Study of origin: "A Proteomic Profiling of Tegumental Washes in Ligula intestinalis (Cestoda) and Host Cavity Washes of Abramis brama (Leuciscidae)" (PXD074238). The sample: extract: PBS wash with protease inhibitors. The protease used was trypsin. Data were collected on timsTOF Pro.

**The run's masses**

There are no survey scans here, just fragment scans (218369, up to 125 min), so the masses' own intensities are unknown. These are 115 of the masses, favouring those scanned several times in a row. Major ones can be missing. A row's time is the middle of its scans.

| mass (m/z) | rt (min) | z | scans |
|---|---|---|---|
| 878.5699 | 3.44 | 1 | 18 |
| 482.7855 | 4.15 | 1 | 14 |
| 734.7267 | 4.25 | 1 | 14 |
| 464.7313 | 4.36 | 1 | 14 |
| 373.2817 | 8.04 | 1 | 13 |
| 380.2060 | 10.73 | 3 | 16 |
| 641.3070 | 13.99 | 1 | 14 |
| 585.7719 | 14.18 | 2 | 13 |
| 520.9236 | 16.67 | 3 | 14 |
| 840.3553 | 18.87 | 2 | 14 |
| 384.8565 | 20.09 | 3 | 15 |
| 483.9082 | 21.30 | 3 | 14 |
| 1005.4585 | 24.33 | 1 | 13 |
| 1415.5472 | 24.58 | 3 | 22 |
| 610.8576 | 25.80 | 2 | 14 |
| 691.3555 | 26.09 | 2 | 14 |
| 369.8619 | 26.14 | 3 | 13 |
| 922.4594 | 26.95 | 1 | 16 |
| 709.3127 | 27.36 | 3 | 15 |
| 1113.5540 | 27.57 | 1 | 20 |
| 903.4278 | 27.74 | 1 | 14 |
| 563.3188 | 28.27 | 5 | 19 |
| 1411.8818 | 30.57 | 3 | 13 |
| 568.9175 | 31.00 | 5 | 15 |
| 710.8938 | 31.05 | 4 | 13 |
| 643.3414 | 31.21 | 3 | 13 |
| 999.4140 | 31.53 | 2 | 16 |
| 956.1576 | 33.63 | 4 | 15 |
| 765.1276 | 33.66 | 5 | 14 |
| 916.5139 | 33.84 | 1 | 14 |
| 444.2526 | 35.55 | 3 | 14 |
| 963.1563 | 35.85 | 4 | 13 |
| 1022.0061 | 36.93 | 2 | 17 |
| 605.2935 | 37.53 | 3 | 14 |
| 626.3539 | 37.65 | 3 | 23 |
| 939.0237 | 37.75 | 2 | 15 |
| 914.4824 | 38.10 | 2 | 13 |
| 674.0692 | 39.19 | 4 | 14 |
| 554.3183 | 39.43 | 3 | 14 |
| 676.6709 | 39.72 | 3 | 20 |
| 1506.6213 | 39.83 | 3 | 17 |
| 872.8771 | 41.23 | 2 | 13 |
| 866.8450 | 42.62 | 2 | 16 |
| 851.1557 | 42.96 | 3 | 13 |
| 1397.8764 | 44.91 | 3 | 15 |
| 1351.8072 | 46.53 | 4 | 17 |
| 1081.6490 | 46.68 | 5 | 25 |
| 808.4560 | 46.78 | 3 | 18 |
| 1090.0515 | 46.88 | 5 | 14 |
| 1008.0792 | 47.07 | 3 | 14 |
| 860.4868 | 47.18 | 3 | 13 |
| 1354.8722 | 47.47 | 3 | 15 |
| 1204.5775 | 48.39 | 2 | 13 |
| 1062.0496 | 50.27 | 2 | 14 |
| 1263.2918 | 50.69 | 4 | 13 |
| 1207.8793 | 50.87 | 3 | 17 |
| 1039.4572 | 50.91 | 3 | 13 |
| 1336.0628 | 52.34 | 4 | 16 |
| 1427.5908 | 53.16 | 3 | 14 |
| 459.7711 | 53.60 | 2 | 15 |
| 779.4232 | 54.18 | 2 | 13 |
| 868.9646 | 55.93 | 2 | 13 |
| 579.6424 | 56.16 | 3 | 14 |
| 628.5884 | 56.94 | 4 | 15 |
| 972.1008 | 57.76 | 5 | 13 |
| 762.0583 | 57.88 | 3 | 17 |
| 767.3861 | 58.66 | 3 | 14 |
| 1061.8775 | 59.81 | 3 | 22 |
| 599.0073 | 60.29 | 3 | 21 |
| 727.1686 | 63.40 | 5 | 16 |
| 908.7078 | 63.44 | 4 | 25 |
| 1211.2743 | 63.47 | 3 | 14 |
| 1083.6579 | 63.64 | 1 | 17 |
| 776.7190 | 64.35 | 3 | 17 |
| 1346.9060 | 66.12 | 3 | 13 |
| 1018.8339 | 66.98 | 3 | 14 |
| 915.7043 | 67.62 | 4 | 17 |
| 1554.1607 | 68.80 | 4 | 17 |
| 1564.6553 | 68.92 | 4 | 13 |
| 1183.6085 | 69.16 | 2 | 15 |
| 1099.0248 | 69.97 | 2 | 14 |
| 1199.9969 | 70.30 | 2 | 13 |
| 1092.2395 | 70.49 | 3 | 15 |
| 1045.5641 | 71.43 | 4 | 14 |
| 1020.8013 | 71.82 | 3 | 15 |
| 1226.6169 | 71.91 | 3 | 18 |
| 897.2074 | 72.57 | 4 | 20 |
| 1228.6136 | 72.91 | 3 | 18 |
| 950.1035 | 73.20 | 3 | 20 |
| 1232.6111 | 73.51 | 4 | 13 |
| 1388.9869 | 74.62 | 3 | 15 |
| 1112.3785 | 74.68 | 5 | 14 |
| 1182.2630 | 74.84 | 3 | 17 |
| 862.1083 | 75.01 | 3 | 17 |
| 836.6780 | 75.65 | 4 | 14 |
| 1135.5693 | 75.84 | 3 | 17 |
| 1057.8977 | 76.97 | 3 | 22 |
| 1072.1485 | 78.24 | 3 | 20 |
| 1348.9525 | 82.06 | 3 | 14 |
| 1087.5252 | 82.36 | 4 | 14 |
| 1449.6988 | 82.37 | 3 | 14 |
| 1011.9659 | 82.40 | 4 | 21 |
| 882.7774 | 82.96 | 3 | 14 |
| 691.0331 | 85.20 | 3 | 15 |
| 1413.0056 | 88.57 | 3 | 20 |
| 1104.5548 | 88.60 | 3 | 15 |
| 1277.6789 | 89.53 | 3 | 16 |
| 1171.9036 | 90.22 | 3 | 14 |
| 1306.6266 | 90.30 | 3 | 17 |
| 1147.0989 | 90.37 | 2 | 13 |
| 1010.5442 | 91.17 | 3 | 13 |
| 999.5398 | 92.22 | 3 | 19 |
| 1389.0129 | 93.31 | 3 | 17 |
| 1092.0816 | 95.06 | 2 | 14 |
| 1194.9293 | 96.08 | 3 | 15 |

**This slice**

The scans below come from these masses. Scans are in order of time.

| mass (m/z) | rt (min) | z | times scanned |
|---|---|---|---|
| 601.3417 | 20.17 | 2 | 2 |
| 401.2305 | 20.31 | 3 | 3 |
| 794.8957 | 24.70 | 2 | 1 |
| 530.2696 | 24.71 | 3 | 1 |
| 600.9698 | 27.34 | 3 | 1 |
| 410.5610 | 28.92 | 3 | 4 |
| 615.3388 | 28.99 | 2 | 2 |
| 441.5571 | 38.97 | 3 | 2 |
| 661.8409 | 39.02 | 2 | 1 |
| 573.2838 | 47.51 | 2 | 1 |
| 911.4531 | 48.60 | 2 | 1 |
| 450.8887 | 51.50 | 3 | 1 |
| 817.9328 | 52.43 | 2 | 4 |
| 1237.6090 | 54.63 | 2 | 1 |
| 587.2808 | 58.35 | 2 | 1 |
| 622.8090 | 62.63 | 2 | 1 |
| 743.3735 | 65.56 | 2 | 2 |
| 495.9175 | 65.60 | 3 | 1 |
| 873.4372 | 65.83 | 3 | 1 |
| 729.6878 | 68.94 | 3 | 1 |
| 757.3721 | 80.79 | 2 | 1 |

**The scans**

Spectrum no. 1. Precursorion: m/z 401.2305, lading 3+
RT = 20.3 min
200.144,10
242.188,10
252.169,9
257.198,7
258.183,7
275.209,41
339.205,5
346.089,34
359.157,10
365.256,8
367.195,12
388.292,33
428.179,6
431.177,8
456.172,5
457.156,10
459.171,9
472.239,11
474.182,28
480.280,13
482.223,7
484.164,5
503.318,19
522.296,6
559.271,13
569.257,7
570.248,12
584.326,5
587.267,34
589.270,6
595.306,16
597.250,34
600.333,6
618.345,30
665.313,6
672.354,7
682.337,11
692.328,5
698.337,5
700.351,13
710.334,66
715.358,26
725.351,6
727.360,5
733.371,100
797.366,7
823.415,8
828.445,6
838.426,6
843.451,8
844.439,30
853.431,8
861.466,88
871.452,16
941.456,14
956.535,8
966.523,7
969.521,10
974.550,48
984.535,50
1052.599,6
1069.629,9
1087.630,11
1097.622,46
Best hit: NLLKDDDIKK
Posterior probability: 99%
Peak assignments:
733.371  y6+
861.466  y7+
974.550  y8+
275.209  y2+
346.089  DDD internal
388.292  y3+
618.345  y5+
844.439  y7-NH3+
474.182  KDDD internal
715.358  y6-H2O+
503.318  y4+
682.337  b6-NH3+
1087.630  y9+
472.239  LKDD internal
359.157  KDD internal
1069.629  y9-H2O+
459.171  DDDI internal
843.451  y7-H2O+
956.535  y8-H2O+
797.366  b7-NH3+
258.183  y2-NH3+
257.198  y2-H2O+
600.333  y5-H2O+

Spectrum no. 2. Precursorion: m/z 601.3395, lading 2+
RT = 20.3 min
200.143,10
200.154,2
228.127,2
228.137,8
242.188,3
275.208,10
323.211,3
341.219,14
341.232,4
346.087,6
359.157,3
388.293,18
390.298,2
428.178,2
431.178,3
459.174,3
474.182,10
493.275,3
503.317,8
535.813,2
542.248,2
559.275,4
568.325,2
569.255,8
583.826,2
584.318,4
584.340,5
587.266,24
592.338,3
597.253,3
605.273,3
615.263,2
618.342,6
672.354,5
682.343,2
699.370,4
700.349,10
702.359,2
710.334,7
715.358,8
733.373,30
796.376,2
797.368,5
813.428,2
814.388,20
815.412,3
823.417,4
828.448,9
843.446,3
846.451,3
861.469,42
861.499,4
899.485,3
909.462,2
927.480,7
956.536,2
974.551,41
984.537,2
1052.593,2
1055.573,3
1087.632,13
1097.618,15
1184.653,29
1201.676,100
Same neutral mass as scan 1, at another charge and at about the same time. Recurring here: scan 1's y2+, y3+, y4+, y5+, y6+, y7+, y8+ and y9+.
Best hit: NLLKDDDIKK
Posterior probability: 99%
Peak assignments:
1201.676  p+
861.469  y7+
974.551  y8+
733.373  y6+
814.388  b7+
388.293  y3+
341.219  b3+
1087.632  y9+
200.143  a2+
474.182  KDDD internal
275.208  y2+
715.358  y6-H2O+
228.137  b2+
503.317  y4+
927.480  b8+
346.087  DDD internal
618.342  y5+
797.368  b7-NH3+
584.340  b5+
699.370  b6+
459.174  DDDI internal
242.188  LK internal
592.338  p-H2O++
359.157  KDD internal
899.485  a8+
323.211  b3-H2O+
1055.573  b9+
682.343  b6-NH3+
956.536  y8-H2O+
909.462  b8-H2O+
535.813  y9-NH3++
796.376  b7-H2O+

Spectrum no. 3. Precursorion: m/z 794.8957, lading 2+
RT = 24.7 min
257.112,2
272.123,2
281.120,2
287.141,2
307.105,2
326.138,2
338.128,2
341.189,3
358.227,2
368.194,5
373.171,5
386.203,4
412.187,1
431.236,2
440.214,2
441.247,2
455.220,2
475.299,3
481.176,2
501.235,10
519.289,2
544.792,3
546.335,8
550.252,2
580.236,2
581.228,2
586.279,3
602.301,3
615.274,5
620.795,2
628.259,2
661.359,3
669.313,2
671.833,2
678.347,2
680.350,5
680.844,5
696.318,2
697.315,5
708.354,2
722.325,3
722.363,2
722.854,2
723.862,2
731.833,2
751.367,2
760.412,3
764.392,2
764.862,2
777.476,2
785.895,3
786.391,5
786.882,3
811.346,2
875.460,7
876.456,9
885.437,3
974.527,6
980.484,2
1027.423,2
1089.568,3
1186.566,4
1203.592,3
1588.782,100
Best hit: AGTGVDNVDVDAATKR
Posterior probability: 99%
Peak assignments:
501.235  b6+
546.335  y5+
875.460  y8+
974.527  y9+
786.391  p-NH3++
615.274  b7+
373.171  TGVD internal
368.194  b5-H2O+
680.350  y13++
697.315  b8-NH3+
386.203  b5+
1186.566  y11-NH3+
785.895  p-H2O++
544.792  y10++
661.359  y6+
1203.592  y11+
475.299  y4+
602.301  y11++
272.123  GVD internal
722.363  y14-NH3++
811.346  b9-H2O+
671.833  y13-NH3++

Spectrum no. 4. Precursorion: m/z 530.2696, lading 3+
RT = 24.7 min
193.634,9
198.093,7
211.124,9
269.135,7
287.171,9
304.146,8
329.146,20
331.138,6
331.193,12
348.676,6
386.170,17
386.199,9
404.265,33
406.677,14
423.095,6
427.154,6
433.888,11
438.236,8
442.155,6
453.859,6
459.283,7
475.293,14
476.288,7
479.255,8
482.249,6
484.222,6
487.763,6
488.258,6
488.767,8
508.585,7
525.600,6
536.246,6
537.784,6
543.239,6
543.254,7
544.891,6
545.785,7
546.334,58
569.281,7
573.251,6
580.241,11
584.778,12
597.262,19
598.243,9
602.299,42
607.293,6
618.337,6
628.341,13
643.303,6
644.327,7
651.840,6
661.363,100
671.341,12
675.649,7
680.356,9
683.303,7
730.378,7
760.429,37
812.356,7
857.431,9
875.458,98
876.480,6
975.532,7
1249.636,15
The same neutral mass as scan 3, in a different charge state and at about the same time. Shared peaks include scan 3's b5+, y4+, y5+, y6+, y8+, y11++ and y13++.
Best hit: AGTGVDNVDVDAATKR
Posterior probability: 99%
Peak assignments:
661.363  y6+
875.458  y8+
546.334  y5+
602.299  y11++
760.429  y7+
404.265  y3+
329.146  VDN internal
597.262  b7-H2O+
475.293  y4+
671.341  y13-H2O++
598.243  b7-NH3+
857.431  y8-H2O+
386.199  b5+
680.356  y13++
479.255  y9-NH3++
438.236  y8++
644.327  y6-NH3+
812.356  b9-NH3+
651.840  y12++
487.763  y9++

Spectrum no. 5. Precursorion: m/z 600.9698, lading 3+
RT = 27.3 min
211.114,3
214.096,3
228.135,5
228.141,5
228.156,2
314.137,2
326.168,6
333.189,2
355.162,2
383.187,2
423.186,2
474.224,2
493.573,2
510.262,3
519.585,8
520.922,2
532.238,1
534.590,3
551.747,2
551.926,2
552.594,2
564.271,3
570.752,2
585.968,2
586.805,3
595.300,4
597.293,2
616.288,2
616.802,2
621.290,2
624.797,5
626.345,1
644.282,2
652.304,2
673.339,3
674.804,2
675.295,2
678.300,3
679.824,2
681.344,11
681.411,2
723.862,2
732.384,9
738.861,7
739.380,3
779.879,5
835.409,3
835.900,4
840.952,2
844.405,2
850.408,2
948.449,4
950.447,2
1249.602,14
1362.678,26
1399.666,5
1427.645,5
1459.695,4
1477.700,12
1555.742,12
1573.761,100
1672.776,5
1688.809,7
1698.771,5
Best hit: LNPDIGKDTDRENWK
Posterior probability: 99%
Peak assignments:
1573.761  y13+
1555.742  y13-H2O+
681.344  y11++
732.384  y5+
738.861  y12++
624.797  y10++
228.135  b2+
948.449  y7+
595.300  p-NH3+++
835.900  y14-NH3++
1459.695  y12-NH3+
835.409  y14-H2O++
616.288  y10-NH3++
333.189  y2+
844.405  y14++
423.186  b4-NH3+
532.238  y8++

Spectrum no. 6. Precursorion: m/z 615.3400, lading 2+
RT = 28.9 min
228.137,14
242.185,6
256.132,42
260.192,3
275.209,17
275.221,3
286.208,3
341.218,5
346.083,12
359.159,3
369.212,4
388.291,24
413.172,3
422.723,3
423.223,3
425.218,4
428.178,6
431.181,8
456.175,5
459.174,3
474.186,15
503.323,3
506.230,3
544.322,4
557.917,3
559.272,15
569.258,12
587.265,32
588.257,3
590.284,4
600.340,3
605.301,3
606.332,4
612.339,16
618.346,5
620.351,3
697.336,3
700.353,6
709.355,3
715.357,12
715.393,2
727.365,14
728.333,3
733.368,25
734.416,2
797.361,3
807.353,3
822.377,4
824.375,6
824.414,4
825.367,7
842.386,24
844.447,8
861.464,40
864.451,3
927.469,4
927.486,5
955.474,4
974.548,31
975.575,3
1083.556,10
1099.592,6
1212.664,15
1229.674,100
Compared with scan 1, the neutral mass is about 28.00 Da heavier. Shared peaks include that scan's y2+, y3+, y4+, y5+, y6+, y7+ and y8+.
Best hit: [Formyl]-NLLKDDDIKK
Posterior probability: 90%
Peak assignments:
1229.674  p+
256.132  b2+
861.464  y7+
974.548  y8+
733.368  y6+
388.291  y3+
842.386  b7+
275.209  y2+
612.339  b5+
474.186  KDDD internal
727.365  b6+
228.137  a2+
715.357  y6-H2O+
1083.556  b9+
844.447  y7-NH3+
825.367  b7-NH3+
242.185  LK internal
824.375  b7-H2O+
618.346  y5+
341.218  a3+
544.322  y9++
606.332  p-H2O++
369.212  b3+
955.474  b8+
503.323  y4+
709.355  b6-H2O+
359.159  KDD internal
459.174  DDDI internal
600.340  y5-H2O+
422.723  y7-NH3++

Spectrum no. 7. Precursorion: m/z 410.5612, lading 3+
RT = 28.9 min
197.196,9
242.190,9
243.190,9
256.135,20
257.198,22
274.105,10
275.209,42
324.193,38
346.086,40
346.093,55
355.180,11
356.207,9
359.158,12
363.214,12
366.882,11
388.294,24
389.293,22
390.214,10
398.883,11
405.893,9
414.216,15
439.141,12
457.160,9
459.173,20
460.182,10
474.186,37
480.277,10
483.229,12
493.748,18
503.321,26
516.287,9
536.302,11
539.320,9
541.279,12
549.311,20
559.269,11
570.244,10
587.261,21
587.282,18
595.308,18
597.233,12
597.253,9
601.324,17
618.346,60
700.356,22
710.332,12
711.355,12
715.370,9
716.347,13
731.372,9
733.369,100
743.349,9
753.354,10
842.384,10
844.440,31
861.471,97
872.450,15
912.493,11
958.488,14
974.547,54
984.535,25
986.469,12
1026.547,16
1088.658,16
Same neutral mass as scan 6, in a different charge state and at about the same time. The peaks in common include that scan's b7+, y2+, y3+, y4+, y5+, y6+, y7+ and y8+.
Best hit: [Formyl]-NLLKDDDIKK
Posterior probability: 85%
Peak assignments:
733.369  y6+
861.471  y7+
618.346  y5+
974.547  y8+
275.209  y2+
346.086  DDD internal
474.186  KDDD internal
844.440  y7-NH3+
503.321  y4+
388.294  y3+
257.198  y2-H2O+
459.173  DDDI internal
595.308  b5-NH3+
601.324  y5-NH3+
716.347  y6-NH3+
359.158  KDD internal
710.332  b6-NH3+
355.180  b6-H2O++
480.277  b4-NH3+
842.384  b7+
715.370  y6-H2O+

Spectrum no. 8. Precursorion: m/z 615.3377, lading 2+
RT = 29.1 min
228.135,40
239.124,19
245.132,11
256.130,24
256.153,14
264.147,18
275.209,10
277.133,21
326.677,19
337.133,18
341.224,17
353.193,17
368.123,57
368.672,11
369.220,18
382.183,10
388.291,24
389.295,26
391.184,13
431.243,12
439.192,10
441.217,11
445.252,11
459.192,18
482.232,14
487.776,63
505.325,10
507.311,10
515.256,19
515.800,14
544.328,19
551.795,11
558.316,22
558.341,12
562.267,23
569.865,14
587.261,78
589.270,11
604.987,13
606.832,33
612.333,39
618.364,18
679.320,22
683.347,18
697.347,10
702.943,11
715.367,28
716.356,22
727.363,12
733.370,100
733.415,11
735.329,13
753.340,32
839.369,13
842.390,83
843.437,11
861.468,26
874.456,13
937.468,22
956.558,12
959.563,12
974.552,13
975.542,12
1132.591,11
Same neutral mass as scan 7, in a different charge state and at about the same time. Recurring here: scan 7's b7+, y2+, y3+, y6+, y7+ and y8+.
Best hit: [Formyl]-NLLKDDDIKK
Posterior probability: 90%
Peak assignments:
733.370  y6+
842.390  b7+
487.776  y8++
228.135  a2+
612.333  b5+
606.832  p-NH3++
715.367  y6-H2O+
861.468  y7+
388.291  y3+
256.130  b2+
716.356  y6-NH3+
937.468  b8-H2O+
544.328  y9++
369.220  b3+
341.224  a3+
974.552  y8+
727.363  b6+
431.243  y7++
956.558  y8-H2O+
275.209  y2+

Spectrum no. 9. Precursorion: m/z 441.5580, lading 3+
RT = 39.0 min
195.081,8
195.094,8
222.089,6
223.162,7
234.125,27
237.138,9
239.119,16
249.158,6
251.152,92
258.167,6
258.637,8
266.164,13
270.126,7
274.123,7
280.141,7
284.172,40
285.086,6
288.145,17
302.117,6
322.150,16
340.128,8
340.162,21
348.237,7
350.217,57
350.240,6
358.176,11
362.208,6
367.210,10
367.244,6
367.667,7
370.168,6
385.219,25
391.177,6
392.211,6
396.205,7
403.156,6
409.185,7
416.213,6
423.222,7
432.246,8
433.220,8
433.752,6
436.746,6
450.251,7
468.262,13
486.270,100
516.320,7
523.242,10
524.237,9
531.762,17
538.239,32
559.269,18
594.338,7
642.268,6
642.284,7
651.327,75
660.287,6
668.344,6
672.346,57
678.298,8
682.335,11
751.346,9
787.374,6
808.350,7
Best hit: LHVWDWTTHK
Posterior probability: 50%
Not ruled out: IHVWDWTTHK - 50%
I/L variants: identical fragment masses.
Peak assignments (best match):
486.270  y4+
251.152  b2+
651.327  b5+
350.217  b3+
672.346  y5+
284.172  y2+
538.239  HVWD internal
385.219  y3+
340.162  TTH internal
322.150  TTH-H2O internal
468.262  y4-H2O+
266.164  y2-H2O+
367.210  y3-H2O+
787.374  y6+

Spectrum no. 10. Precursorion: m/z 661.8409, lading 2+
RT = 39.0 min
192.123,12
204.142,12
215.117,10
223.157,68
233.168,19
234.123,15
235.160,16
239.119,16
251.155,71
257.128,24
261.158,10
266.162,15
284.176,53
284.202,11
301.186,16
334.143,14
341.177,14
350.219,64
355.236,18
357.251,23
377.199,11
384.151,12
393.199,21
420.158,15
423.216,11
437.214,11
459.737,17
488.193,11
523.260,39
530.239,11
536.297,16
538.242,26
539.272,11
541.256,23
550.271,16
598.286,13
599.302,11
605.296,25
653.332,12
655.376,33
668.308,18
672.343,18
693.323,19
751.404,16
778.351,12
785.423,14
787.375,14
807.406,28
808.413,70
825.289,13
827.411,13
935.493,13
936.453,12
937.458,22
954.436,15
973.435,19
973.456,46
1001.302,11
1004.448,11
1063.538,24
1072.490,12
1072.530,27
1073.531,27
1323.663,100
Best hit: LHVWDWTTHK
Posterior probability: 50%
Not ruled out: IHVWDWTTHK - 50%
I/L variants: identical fragment masses.
Peak assignments (best match):
251.155  b2+
223.157  a2+
350.219  b3+
284.176  y2+
973.456  y7+
1073.531  y8+ isotope
1072.530  y8+
538.242  HVWD internal
605.296  y9++
672.343  y5+
536.297  b4+
266.162  y2-H2O+
787.375  y6+
653.332  p-NH3++
423.216  HVW internal
488.193  WDW internal

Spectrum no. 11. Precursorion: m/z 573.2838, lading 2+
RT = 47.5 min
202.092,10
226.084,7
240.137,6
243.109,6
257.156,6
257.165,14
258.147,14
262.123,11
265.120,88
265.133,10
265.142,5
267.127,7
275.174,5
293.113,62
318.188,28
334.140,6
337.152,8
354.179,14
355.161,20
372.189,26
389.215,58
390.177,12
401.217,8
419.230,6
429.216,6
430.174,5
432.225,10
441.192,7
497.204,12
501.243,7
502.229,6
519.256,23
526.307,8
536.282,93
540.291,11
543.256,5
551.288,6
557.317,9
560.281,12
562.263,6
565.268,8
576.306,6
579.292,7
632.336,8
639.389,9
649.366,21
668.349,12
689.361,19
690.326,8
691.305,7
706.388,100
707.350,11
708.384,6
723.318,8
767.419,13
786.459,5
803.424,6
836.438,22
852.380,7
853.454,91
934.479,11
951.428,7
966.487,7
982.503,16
Best hit: YEFGIFNQK
Posterior probability: 99%
Peak assignments:
706.388  y6+
536.282  y4+
853.454  y7+
265.120  a2+
293.113  b2+
389.215  y3+
372.189  y3-NH3+
519.256  y4-NH3+
836.438  y7-NH3+
649.366  y5+
689.361  y6-NH3+
982.503  y8+
258.147  y2-NH3+
497.204  b4+
390.177  FNQ internal
432.225  GIFN internal
632.336  y5-NH3+
334.140  EFG internal
243.109  NQ internal
275.174  y2+

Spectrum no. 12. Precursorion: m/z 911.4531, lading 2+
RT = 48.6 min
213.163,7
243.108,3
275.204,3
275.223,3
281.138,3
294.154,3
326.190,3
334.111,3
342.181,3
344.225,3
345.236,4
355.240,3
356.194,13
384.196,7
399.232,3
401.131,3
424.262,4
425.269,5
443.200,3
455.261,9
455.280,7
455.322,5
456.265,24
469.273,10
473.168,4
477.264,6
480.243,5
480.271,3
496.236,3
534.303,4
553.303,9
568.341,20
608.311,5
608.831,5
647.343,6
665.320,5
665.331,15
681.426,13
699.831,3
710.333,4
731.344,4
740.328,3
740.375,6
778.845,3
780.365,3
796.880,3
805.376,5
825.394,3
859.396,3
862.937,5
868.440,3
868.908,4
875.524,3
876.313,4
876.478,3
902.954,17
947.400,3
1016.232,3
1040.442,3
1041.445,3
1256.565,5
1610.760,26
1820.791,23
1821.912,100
Best hit: VINQILTEMDGMS[Formyl]SKK
Posterior probability: 55%
Not ruled out: VINQILTEMDGMSS[Formyl]KK - 30%
The doubt is over which residue is modified.
Peak assignments (best match):
1821.912  p+
568.341  b5+
902.954  p-NH3++
665.331  y6+
681.426  b6+
356.194  INQ internal
469.273  INQI internal
455.261  b4+
213.163  b2+
477.264  y4+
805.376  y14++
608.311  y5+
1041.445  y9+ isotope
796.880  y14-NH3++
1040.442  y9+
344.225  y3-H2O+
780.365  y7+
275.204  y2+

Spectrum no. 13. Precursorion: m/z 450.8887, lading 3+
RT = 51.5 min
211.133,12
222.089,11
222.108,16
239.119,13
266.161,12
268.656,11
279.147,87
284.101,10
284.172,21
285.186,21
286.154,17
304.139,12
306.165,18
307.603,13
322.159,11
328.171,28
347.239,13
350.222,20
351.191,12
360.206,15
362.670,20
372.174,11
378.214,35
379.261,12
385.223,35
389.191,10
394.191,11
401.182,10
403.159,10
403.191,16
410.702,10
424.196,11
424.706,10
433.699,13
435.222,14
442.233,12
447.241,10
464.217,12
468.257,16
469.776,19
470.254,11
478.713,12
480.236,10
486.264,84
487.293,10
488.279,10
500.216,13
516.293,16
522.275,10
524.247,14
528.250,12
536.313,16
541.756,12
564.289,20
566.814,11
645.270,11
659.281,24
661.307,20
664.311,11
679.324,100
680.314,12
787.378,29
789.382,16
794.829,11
Best hit: [Formyl]-LHVWDWTTHK
Posterior probability: 75%
Not ruled out: [Formyl]-IHVWDWTTHK - 15%
I/L variants: identical fragment masses.
Peak assignments (best match):
679.324  b5+
279.147  b2+
486.264  y4+
378.214  b3+
385.223  y3+
787.378  y6+
284.172  y2+
564.289  b4+
661.307  b5-H2O+
350.222  a3+
286.154  VW internal
468.257  y4-H2O+
360.206  b3-H2O+
528.250  y8-NH3++
266.161  y2-H2O+
478.713  y7-NH3++
424.196  b6-H2O++
394.191  y6++
401.182  VWD internal
403.159  DWT internal

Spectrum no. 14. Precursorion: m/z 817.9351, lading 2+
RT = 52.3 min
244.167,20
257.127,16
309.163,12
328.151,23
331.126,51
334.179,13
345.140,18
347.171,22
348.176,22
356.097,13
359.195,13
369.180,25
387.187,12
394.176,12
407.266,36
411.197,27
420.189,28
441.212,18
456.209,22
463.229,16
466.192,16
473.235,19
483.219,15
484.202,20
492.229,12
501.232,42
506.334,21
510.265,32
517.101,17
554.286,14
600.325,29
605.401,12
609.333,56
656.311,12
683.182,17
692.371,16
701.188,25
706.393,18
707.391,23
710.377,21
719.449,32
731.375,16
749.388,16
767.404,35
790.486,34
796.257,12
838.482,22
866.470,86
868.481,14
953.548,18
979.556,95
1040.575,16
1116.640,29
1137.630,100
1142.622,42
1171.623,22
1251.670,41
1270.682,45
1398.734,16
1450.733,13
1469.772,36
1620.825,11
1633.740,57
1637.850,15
Best hit: TATHVVTGVLYGAQAF
Posterior probability: 99%
Peak assignments:
979.556  b10+
866.470  b9+
609.333  b6+
1270.682  b13+
1142.622  b11+
1469.772  b15+
767.404  b8+
510.265  b5+
600.325  b12++
420.189  YGAQ internal
411.197  b4+
838.482  a9+
347.171  y3-H2O+
710.377  b7+
1398.734  b14+
692.371  b7-H2O+
749.388  b8-H2O+
656.311  y6+

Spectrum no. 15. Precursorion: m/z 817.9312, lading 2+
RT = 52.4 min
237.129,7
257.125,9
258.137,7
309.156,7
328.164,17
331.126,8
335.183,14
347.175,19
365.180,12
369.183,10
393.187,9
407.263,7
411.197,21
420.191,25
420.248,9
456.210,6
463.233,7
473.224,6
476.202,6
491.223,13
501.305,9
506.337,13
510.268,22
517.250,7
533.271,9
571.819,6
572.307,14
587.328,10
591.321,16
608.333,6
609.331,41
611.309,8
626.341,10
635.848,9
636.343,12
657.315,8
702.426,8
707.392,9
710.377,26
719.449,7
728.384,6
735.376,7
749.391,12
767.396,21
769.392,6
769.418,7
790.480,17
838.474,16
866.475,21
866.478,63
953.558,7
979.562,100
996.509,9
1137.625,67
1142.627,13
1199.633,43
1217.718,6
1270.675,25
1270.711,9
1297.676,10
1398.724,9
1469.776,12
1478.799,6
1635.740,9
Same precursor as scan 14 and at about the same time. Recurring here: that scan's b7+, b8+, b9+, b10+, b11+, b13+, b14+ and b15+.
Best hit: TATHVVTGVLYGAQAF
Posterior probability: 99%
Peak assignments:
979.562  b10+
1199.633  b12+
609.331  b6+
710.377  b7+
1270.675  b13+
510.268  b5+
767.396  b8+
411.197  b4+
866.475  b9+
328.164  GAQA internal
838.474  a9+
591.321  b6-H2O+
1142.627  b11+
1469.776  b15+
365.180  y3+
636.343  b13++ isotope
749.391  b8-H2O+
1398.724  b14+
257.125  GAQ internal
393.187  b4-H2O+
635.848  b13++
769.392  y7+
571.819  b11++

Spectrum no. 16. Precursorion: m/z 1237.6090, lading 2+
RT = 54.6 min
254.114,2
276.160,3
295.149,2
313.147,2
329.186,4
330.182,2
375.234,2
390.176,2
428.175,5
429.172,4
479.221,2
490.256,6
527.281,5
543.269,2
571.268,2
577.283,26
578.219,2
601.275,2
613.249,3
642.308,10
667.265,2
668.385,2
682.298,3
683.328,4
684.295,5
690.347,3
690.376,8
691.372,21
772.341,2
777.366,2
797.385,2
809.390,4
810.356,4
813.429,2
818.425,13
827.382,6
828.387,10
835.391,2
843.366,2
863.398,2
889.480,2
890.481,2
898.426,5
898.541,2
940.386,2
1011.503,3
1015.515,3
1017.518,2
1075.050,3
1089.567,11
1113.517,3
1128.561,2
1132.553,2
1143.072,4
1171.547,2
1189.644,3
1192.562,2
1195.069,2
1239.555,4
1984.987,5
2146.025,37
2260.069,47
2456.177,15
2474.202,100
Best hit: unknown

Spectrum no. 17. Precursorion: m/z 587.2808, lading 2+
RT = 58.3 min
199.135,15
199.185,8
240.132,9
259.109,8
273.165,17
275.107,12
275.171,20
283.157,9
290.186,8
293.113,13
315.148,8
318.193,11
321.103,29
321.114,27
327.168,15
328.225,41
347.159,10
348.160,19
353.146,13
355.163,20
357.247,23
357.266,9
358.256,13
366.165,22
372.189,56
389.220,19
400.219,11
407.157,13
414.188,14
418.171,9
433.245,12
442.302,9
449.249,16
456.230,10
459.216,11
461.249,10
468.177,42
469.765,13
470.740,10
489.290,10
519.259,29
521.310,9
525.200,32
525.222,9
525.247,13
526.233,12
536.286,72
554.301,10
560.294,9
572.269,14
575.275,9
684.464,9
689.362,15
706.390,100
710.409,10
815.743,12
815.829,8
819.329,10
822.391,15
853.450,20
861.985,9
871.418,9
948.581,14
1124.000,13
Against scan 11, the neutral mass is about 27.99 Da heavier. Shared peaks include scan 11's y2+, y3+, y4+, y6+ and y7+. Shifted by that mass: that scan's b2+ to 321.103, b4+ to 525.200.
Best hit: [Formyl]-YEFGIFNQK
Posterior probability: 90%
Peak assignments:
706.390  y6+
536.286  y4+
372.189  y3-NH3+
468.177  b3+
525.200  b4+
321.103  b2+
519.259  y4-NH3+
853.450  y7+
275.171  y2+
389.220  y3+
689.362  y6-NH3+
293.113  a2+

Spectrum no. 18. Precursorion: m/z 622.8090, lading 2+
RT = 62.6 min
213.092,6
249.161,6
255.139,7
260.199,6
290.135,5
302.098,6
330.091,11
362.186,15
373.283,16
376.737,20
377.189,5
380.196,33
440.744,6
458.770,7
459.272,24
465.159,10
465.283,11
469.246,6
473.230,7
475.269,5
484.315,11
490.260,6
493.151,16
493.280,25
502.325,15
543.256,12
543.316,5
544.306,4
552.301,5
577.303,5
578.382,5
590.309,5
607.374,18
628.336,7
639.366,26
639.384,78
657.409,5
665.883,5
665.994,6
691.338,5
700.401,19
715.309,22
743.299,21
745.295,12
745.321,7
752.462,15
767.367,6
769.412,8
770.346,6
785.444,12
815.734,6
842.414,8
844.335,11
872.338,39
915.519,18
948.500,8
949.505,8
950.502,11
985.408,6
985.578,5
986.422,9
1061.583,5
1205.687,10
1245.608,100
Best hit: C[Pyro-carbamidomethyl]WYIHELLK
Posterior probability: 75%
Peak assignments:
639.384  y5+
872.338  b6+
493.280  IHEL internal
743.299  b5+
376.737  y6++
915.519  y7+
373.283  y3+
493.151  b3+
502.325  y4+
752.462  y6+
543.256  YIHE internal
330.091  b2+
484.315  y4-H2O+
465.159  a3+
260.199  y2+
302.098  a2+
985.408  b7+

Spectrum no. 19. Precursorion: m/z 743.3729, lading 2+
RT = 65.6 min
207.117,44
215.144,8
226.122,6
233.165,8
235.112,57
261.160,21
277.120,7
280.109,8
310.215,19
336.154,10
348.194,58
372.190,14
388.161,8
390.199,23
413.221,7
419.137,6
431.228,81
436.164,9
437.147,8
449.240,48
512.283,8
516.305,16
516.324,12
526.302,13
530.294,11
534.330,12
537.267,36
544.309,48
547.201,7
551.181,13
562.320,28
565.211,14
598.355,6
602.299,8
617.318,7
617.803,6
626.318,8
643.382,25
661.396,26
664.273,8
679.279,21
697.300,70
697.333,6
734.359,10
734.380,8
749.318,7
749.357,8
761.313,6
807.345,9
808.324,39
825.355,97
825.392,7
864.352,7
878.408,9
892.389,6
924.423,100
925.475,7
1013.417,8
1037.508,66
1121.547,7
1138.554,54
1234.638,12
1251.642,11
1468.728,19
Best hit: SFLTLVQC[Carbamidomethyl]FENK
Posterior probability: 99%
Peak assignments:
924.423  y7+
825.355  y6+
431.228  b4-H2O+
697.300  y5+
1037.508  y8+
348.194  b3+
235.112  b2+
1138.554  y9+
544.309  b5-H2O+
449.240  b4+
808.324  y6-NH3+
537.267  y4+
562.320  b5+
661.396  b6+
643.382  b6-H2O+
390.199  y3+
679.279  y5-H2O+
261.160  y2+
372.190  y3-H2O+
565.211  QC[Carbamidomethyl]FE internal
534.330  a5+
1251.642  y10+
734.359  p-H2O++
436.164  QC[Carbamidomethyl]F internal
807.345  y6-H2O+
626.318  y10++
437.147  C[Carbamidomethyl]FE internal
1121.547  y9-NH3+
277.120  FE internal
617.318  y10-H2O++
419.137  C[Carbamidomethyl]FE-H2O internal
617.803  y10-NH3++

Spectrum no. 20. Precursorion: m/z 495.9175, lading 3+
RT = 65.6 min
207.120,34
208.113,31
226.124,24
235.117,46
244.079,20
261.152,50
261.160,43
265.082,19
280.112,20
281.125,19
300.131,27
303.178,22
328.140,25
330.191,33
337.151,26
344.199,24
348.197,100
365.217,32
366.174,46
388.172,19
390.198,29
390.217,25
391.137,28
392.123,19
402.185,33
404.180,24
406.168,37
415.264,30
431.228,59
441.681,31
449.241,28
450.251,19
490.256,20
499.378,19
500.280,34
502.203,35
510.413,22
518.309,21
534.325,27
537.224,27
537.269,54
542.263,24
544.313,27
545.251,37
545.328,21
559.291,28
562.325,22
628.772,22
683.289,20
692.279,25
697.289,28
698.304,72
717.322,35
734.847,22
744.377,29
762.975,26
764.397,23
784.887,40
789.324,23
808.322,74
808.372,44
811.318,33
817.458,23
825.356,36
Same neutral mass as scan 19, in a different charge state and at about the same time. Recurring here: scan 19's b3+, b4+, b5+, y2+, y3+, y4+, y5+ and y6+.
Best hit: SFLTLVQC[Carbamidomethyl]FENK
Posterior probability: 99%
Peak assignments:
348.197  b3+
808.322  y6-NH3+
431.228  b4-H2O+
537.269  y4+
261.152  y2+
825.356  y6+
390.198  y3+
697.289  y5+
449.241  b4+
544.313  b5-H2O+
404.180  y6-H2O++
562.325  b5+

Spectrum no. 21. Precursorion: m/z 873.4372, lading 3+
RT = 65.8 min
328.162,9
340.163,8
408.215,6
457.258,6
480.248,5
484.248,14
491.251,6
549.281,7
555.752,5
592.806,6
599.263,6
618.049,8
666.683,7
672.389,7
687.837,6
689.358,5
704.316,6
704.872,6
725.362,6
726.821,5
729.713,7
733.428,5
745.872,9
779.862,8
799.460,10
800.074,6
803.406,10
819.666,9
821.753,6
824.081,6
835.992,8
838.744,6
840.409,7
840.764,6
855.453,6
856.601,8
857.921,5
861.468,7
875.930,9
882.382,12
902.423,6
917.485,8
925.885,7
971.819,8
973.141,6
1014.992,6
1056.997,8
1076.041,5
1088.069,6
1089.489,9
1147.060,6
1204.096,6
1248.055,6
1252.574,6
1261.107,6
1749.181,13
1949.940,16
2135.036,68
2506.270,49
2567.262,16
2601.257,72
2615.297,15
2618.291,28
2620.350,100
Best hit: VNNGVWDLDRPLEEDC[Carbamidomethyl]SLVFLK
Posterior probability: 90%
Peak assignments:
2135.036  y17+
2618.291  p+
484.248  b5+
803.406  y13++
745.872  b13-H2O++
328.162  b3+
1056.997  b18++
917.485  y15++
840.409  y21+++
491.251  y8++
725.362  y12++

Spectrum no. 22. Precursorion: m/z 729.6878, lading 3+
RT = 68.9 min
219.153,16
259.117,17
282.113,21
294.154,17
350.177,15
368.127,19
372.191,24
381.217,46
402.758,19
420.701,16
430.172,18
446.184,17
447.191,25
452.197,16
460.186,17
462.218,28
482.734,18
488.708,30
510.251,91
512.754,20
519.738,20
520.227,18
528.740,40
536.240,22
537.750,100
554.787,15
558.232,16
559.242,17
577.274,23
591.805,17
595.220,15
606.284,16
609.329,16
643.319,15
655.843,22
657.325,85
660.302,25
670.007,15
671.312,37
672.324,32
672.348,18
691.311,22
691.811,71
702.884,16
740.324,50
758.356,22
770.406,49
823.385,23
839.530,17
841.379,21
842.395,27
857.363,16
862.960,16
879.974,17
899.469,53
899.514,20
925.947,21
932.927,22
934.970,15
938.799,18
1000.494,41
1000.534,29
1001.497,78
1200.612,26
Best hit: YHEQLSTQSLTELFESFK
Posterior probability: 99%
Peak assignments:
537.750  b9++
510.251  y4+
657.325  y5+
740.324  b6-H2O+
770.406  y6+
381.217  y3+
1000.494  y8+
528.740  b9-H2O++
671.312  b5+
1200.612  y10+
655.843  y11-H2O++
758.356  b6+
841.379  b7-H2O+
430.172  b3+
591.805  y10-H2O++
558.232  b4+
934.970  y16-H2O++
643.319  a5+

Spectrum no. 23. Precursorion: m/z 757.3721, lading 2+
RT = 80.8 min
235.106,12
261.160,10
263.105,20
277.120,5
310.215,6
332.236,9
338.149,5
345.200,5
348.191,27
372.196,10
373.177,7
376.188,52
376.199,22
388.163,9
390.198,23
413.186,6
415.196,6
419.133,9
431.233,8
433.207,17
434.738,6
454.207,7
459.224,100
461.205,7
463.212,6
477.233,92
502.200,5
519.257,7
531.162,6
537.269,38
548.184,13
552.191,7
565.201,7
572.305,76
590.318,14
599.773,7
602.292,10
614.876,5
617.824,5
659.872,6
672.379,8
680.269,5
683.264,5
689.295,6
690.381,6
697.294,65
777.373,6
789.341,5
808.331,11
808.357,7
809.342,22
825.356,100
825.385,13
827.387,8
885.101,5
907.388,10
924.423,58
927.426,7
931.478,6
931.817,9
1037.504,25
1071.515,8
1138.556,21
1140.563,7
Compared with scan 19, the neutral mass is about 28.00 Da heavier. Shared peaks include that scan's y2+, y3+, y4+, y5+, y6+, y7+, y8+ and y9+. Moved by the same mass: scan 19's b2+ to 263.105, b3+ to 376.188, b4+ to 477.233, b5+ to 590.318.
Best hit: [Formyl]-SFLTLVQC[Carbamidomethyl]FENK
Posterior probability: 90%
Peak assignments:
459.224  b4-H2O+
825.356  y6+
477.233  b4+
572.305  b5-H2O+
697.294  y5+
924.423  y7+
376.188  b3+
537.269  y4+
348.191  a3+
1037.504  y8+
390.198  y3+
1138.556  y9+
263.105  b2+
590.318  b5+
235.106  a2+
808.331  y6-NH3+
261.160  y2+
907.388  y7-NH3+
388.163  VQC[Carbamidomethyl] internal
454.207  y7-NH3++
373.177  y3-NH3+
519.257  y8++
413.186  y6++
680.269  y5-NH3+
277.120  FE internal

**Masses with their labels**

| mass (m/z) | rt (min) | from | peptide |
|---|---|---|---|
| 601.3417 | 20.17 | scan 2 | NLLKDDDIKK |
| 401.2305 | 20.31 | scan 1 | NLLKDDDIKK |
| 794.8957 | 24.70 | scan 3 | AGTGVDNVDVDAATKR |
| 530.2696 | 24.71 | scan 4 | AGTGVDNVDVDAATKR |
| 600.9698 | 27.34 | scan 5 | LNPDIGKDTDRENWK |
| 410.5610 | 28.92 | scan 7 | [Formyl]-NLLKDDDIKK |
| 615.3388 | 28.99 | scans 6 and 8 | [Formyl]-NLLKDDDIKK |
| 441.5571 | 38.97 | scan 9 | LHVWDWTTHK (I or L uncertain) |
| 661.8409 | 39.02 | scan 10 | LHVWDWTTHK (I or L uncertain) |
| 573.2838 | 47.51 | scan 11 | YEFGIFNQK |
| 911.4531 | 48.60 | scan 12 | VINQILTEMDGMS[Formyl]SKK (site uncertain) |
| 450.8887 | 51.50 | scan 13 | [Formyl]-LHVWDWTTHK (I or L uncertain) |
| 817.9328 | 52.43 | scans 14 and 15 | TATHVVTGVLYGAQAF |
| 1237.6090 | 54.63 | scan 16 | unlabelled |
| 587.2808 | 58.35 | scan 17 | [Formyl]-YEFGIFNQK |
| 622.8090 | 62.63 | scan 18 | C[Pyro-carbamidomethyl]WYIHELLK (uncertain) |
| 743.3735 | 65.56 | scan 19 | SFLTLVQC[Carbamidomethyl]FENK |
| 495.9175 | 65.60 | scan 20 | SFLTLVQC[Carbamidomethyl]FENK |
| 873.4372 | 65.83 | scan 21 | VNNGVWDLDRPLEEDC[Carbamidomethyl]SLVFLK |
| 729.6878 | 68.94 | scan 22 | YHEQLSTQSLTELFESFK |
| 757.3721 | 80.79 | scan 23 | [Formyl]-SFLTLVQC[Carbamidomethyl]FENK |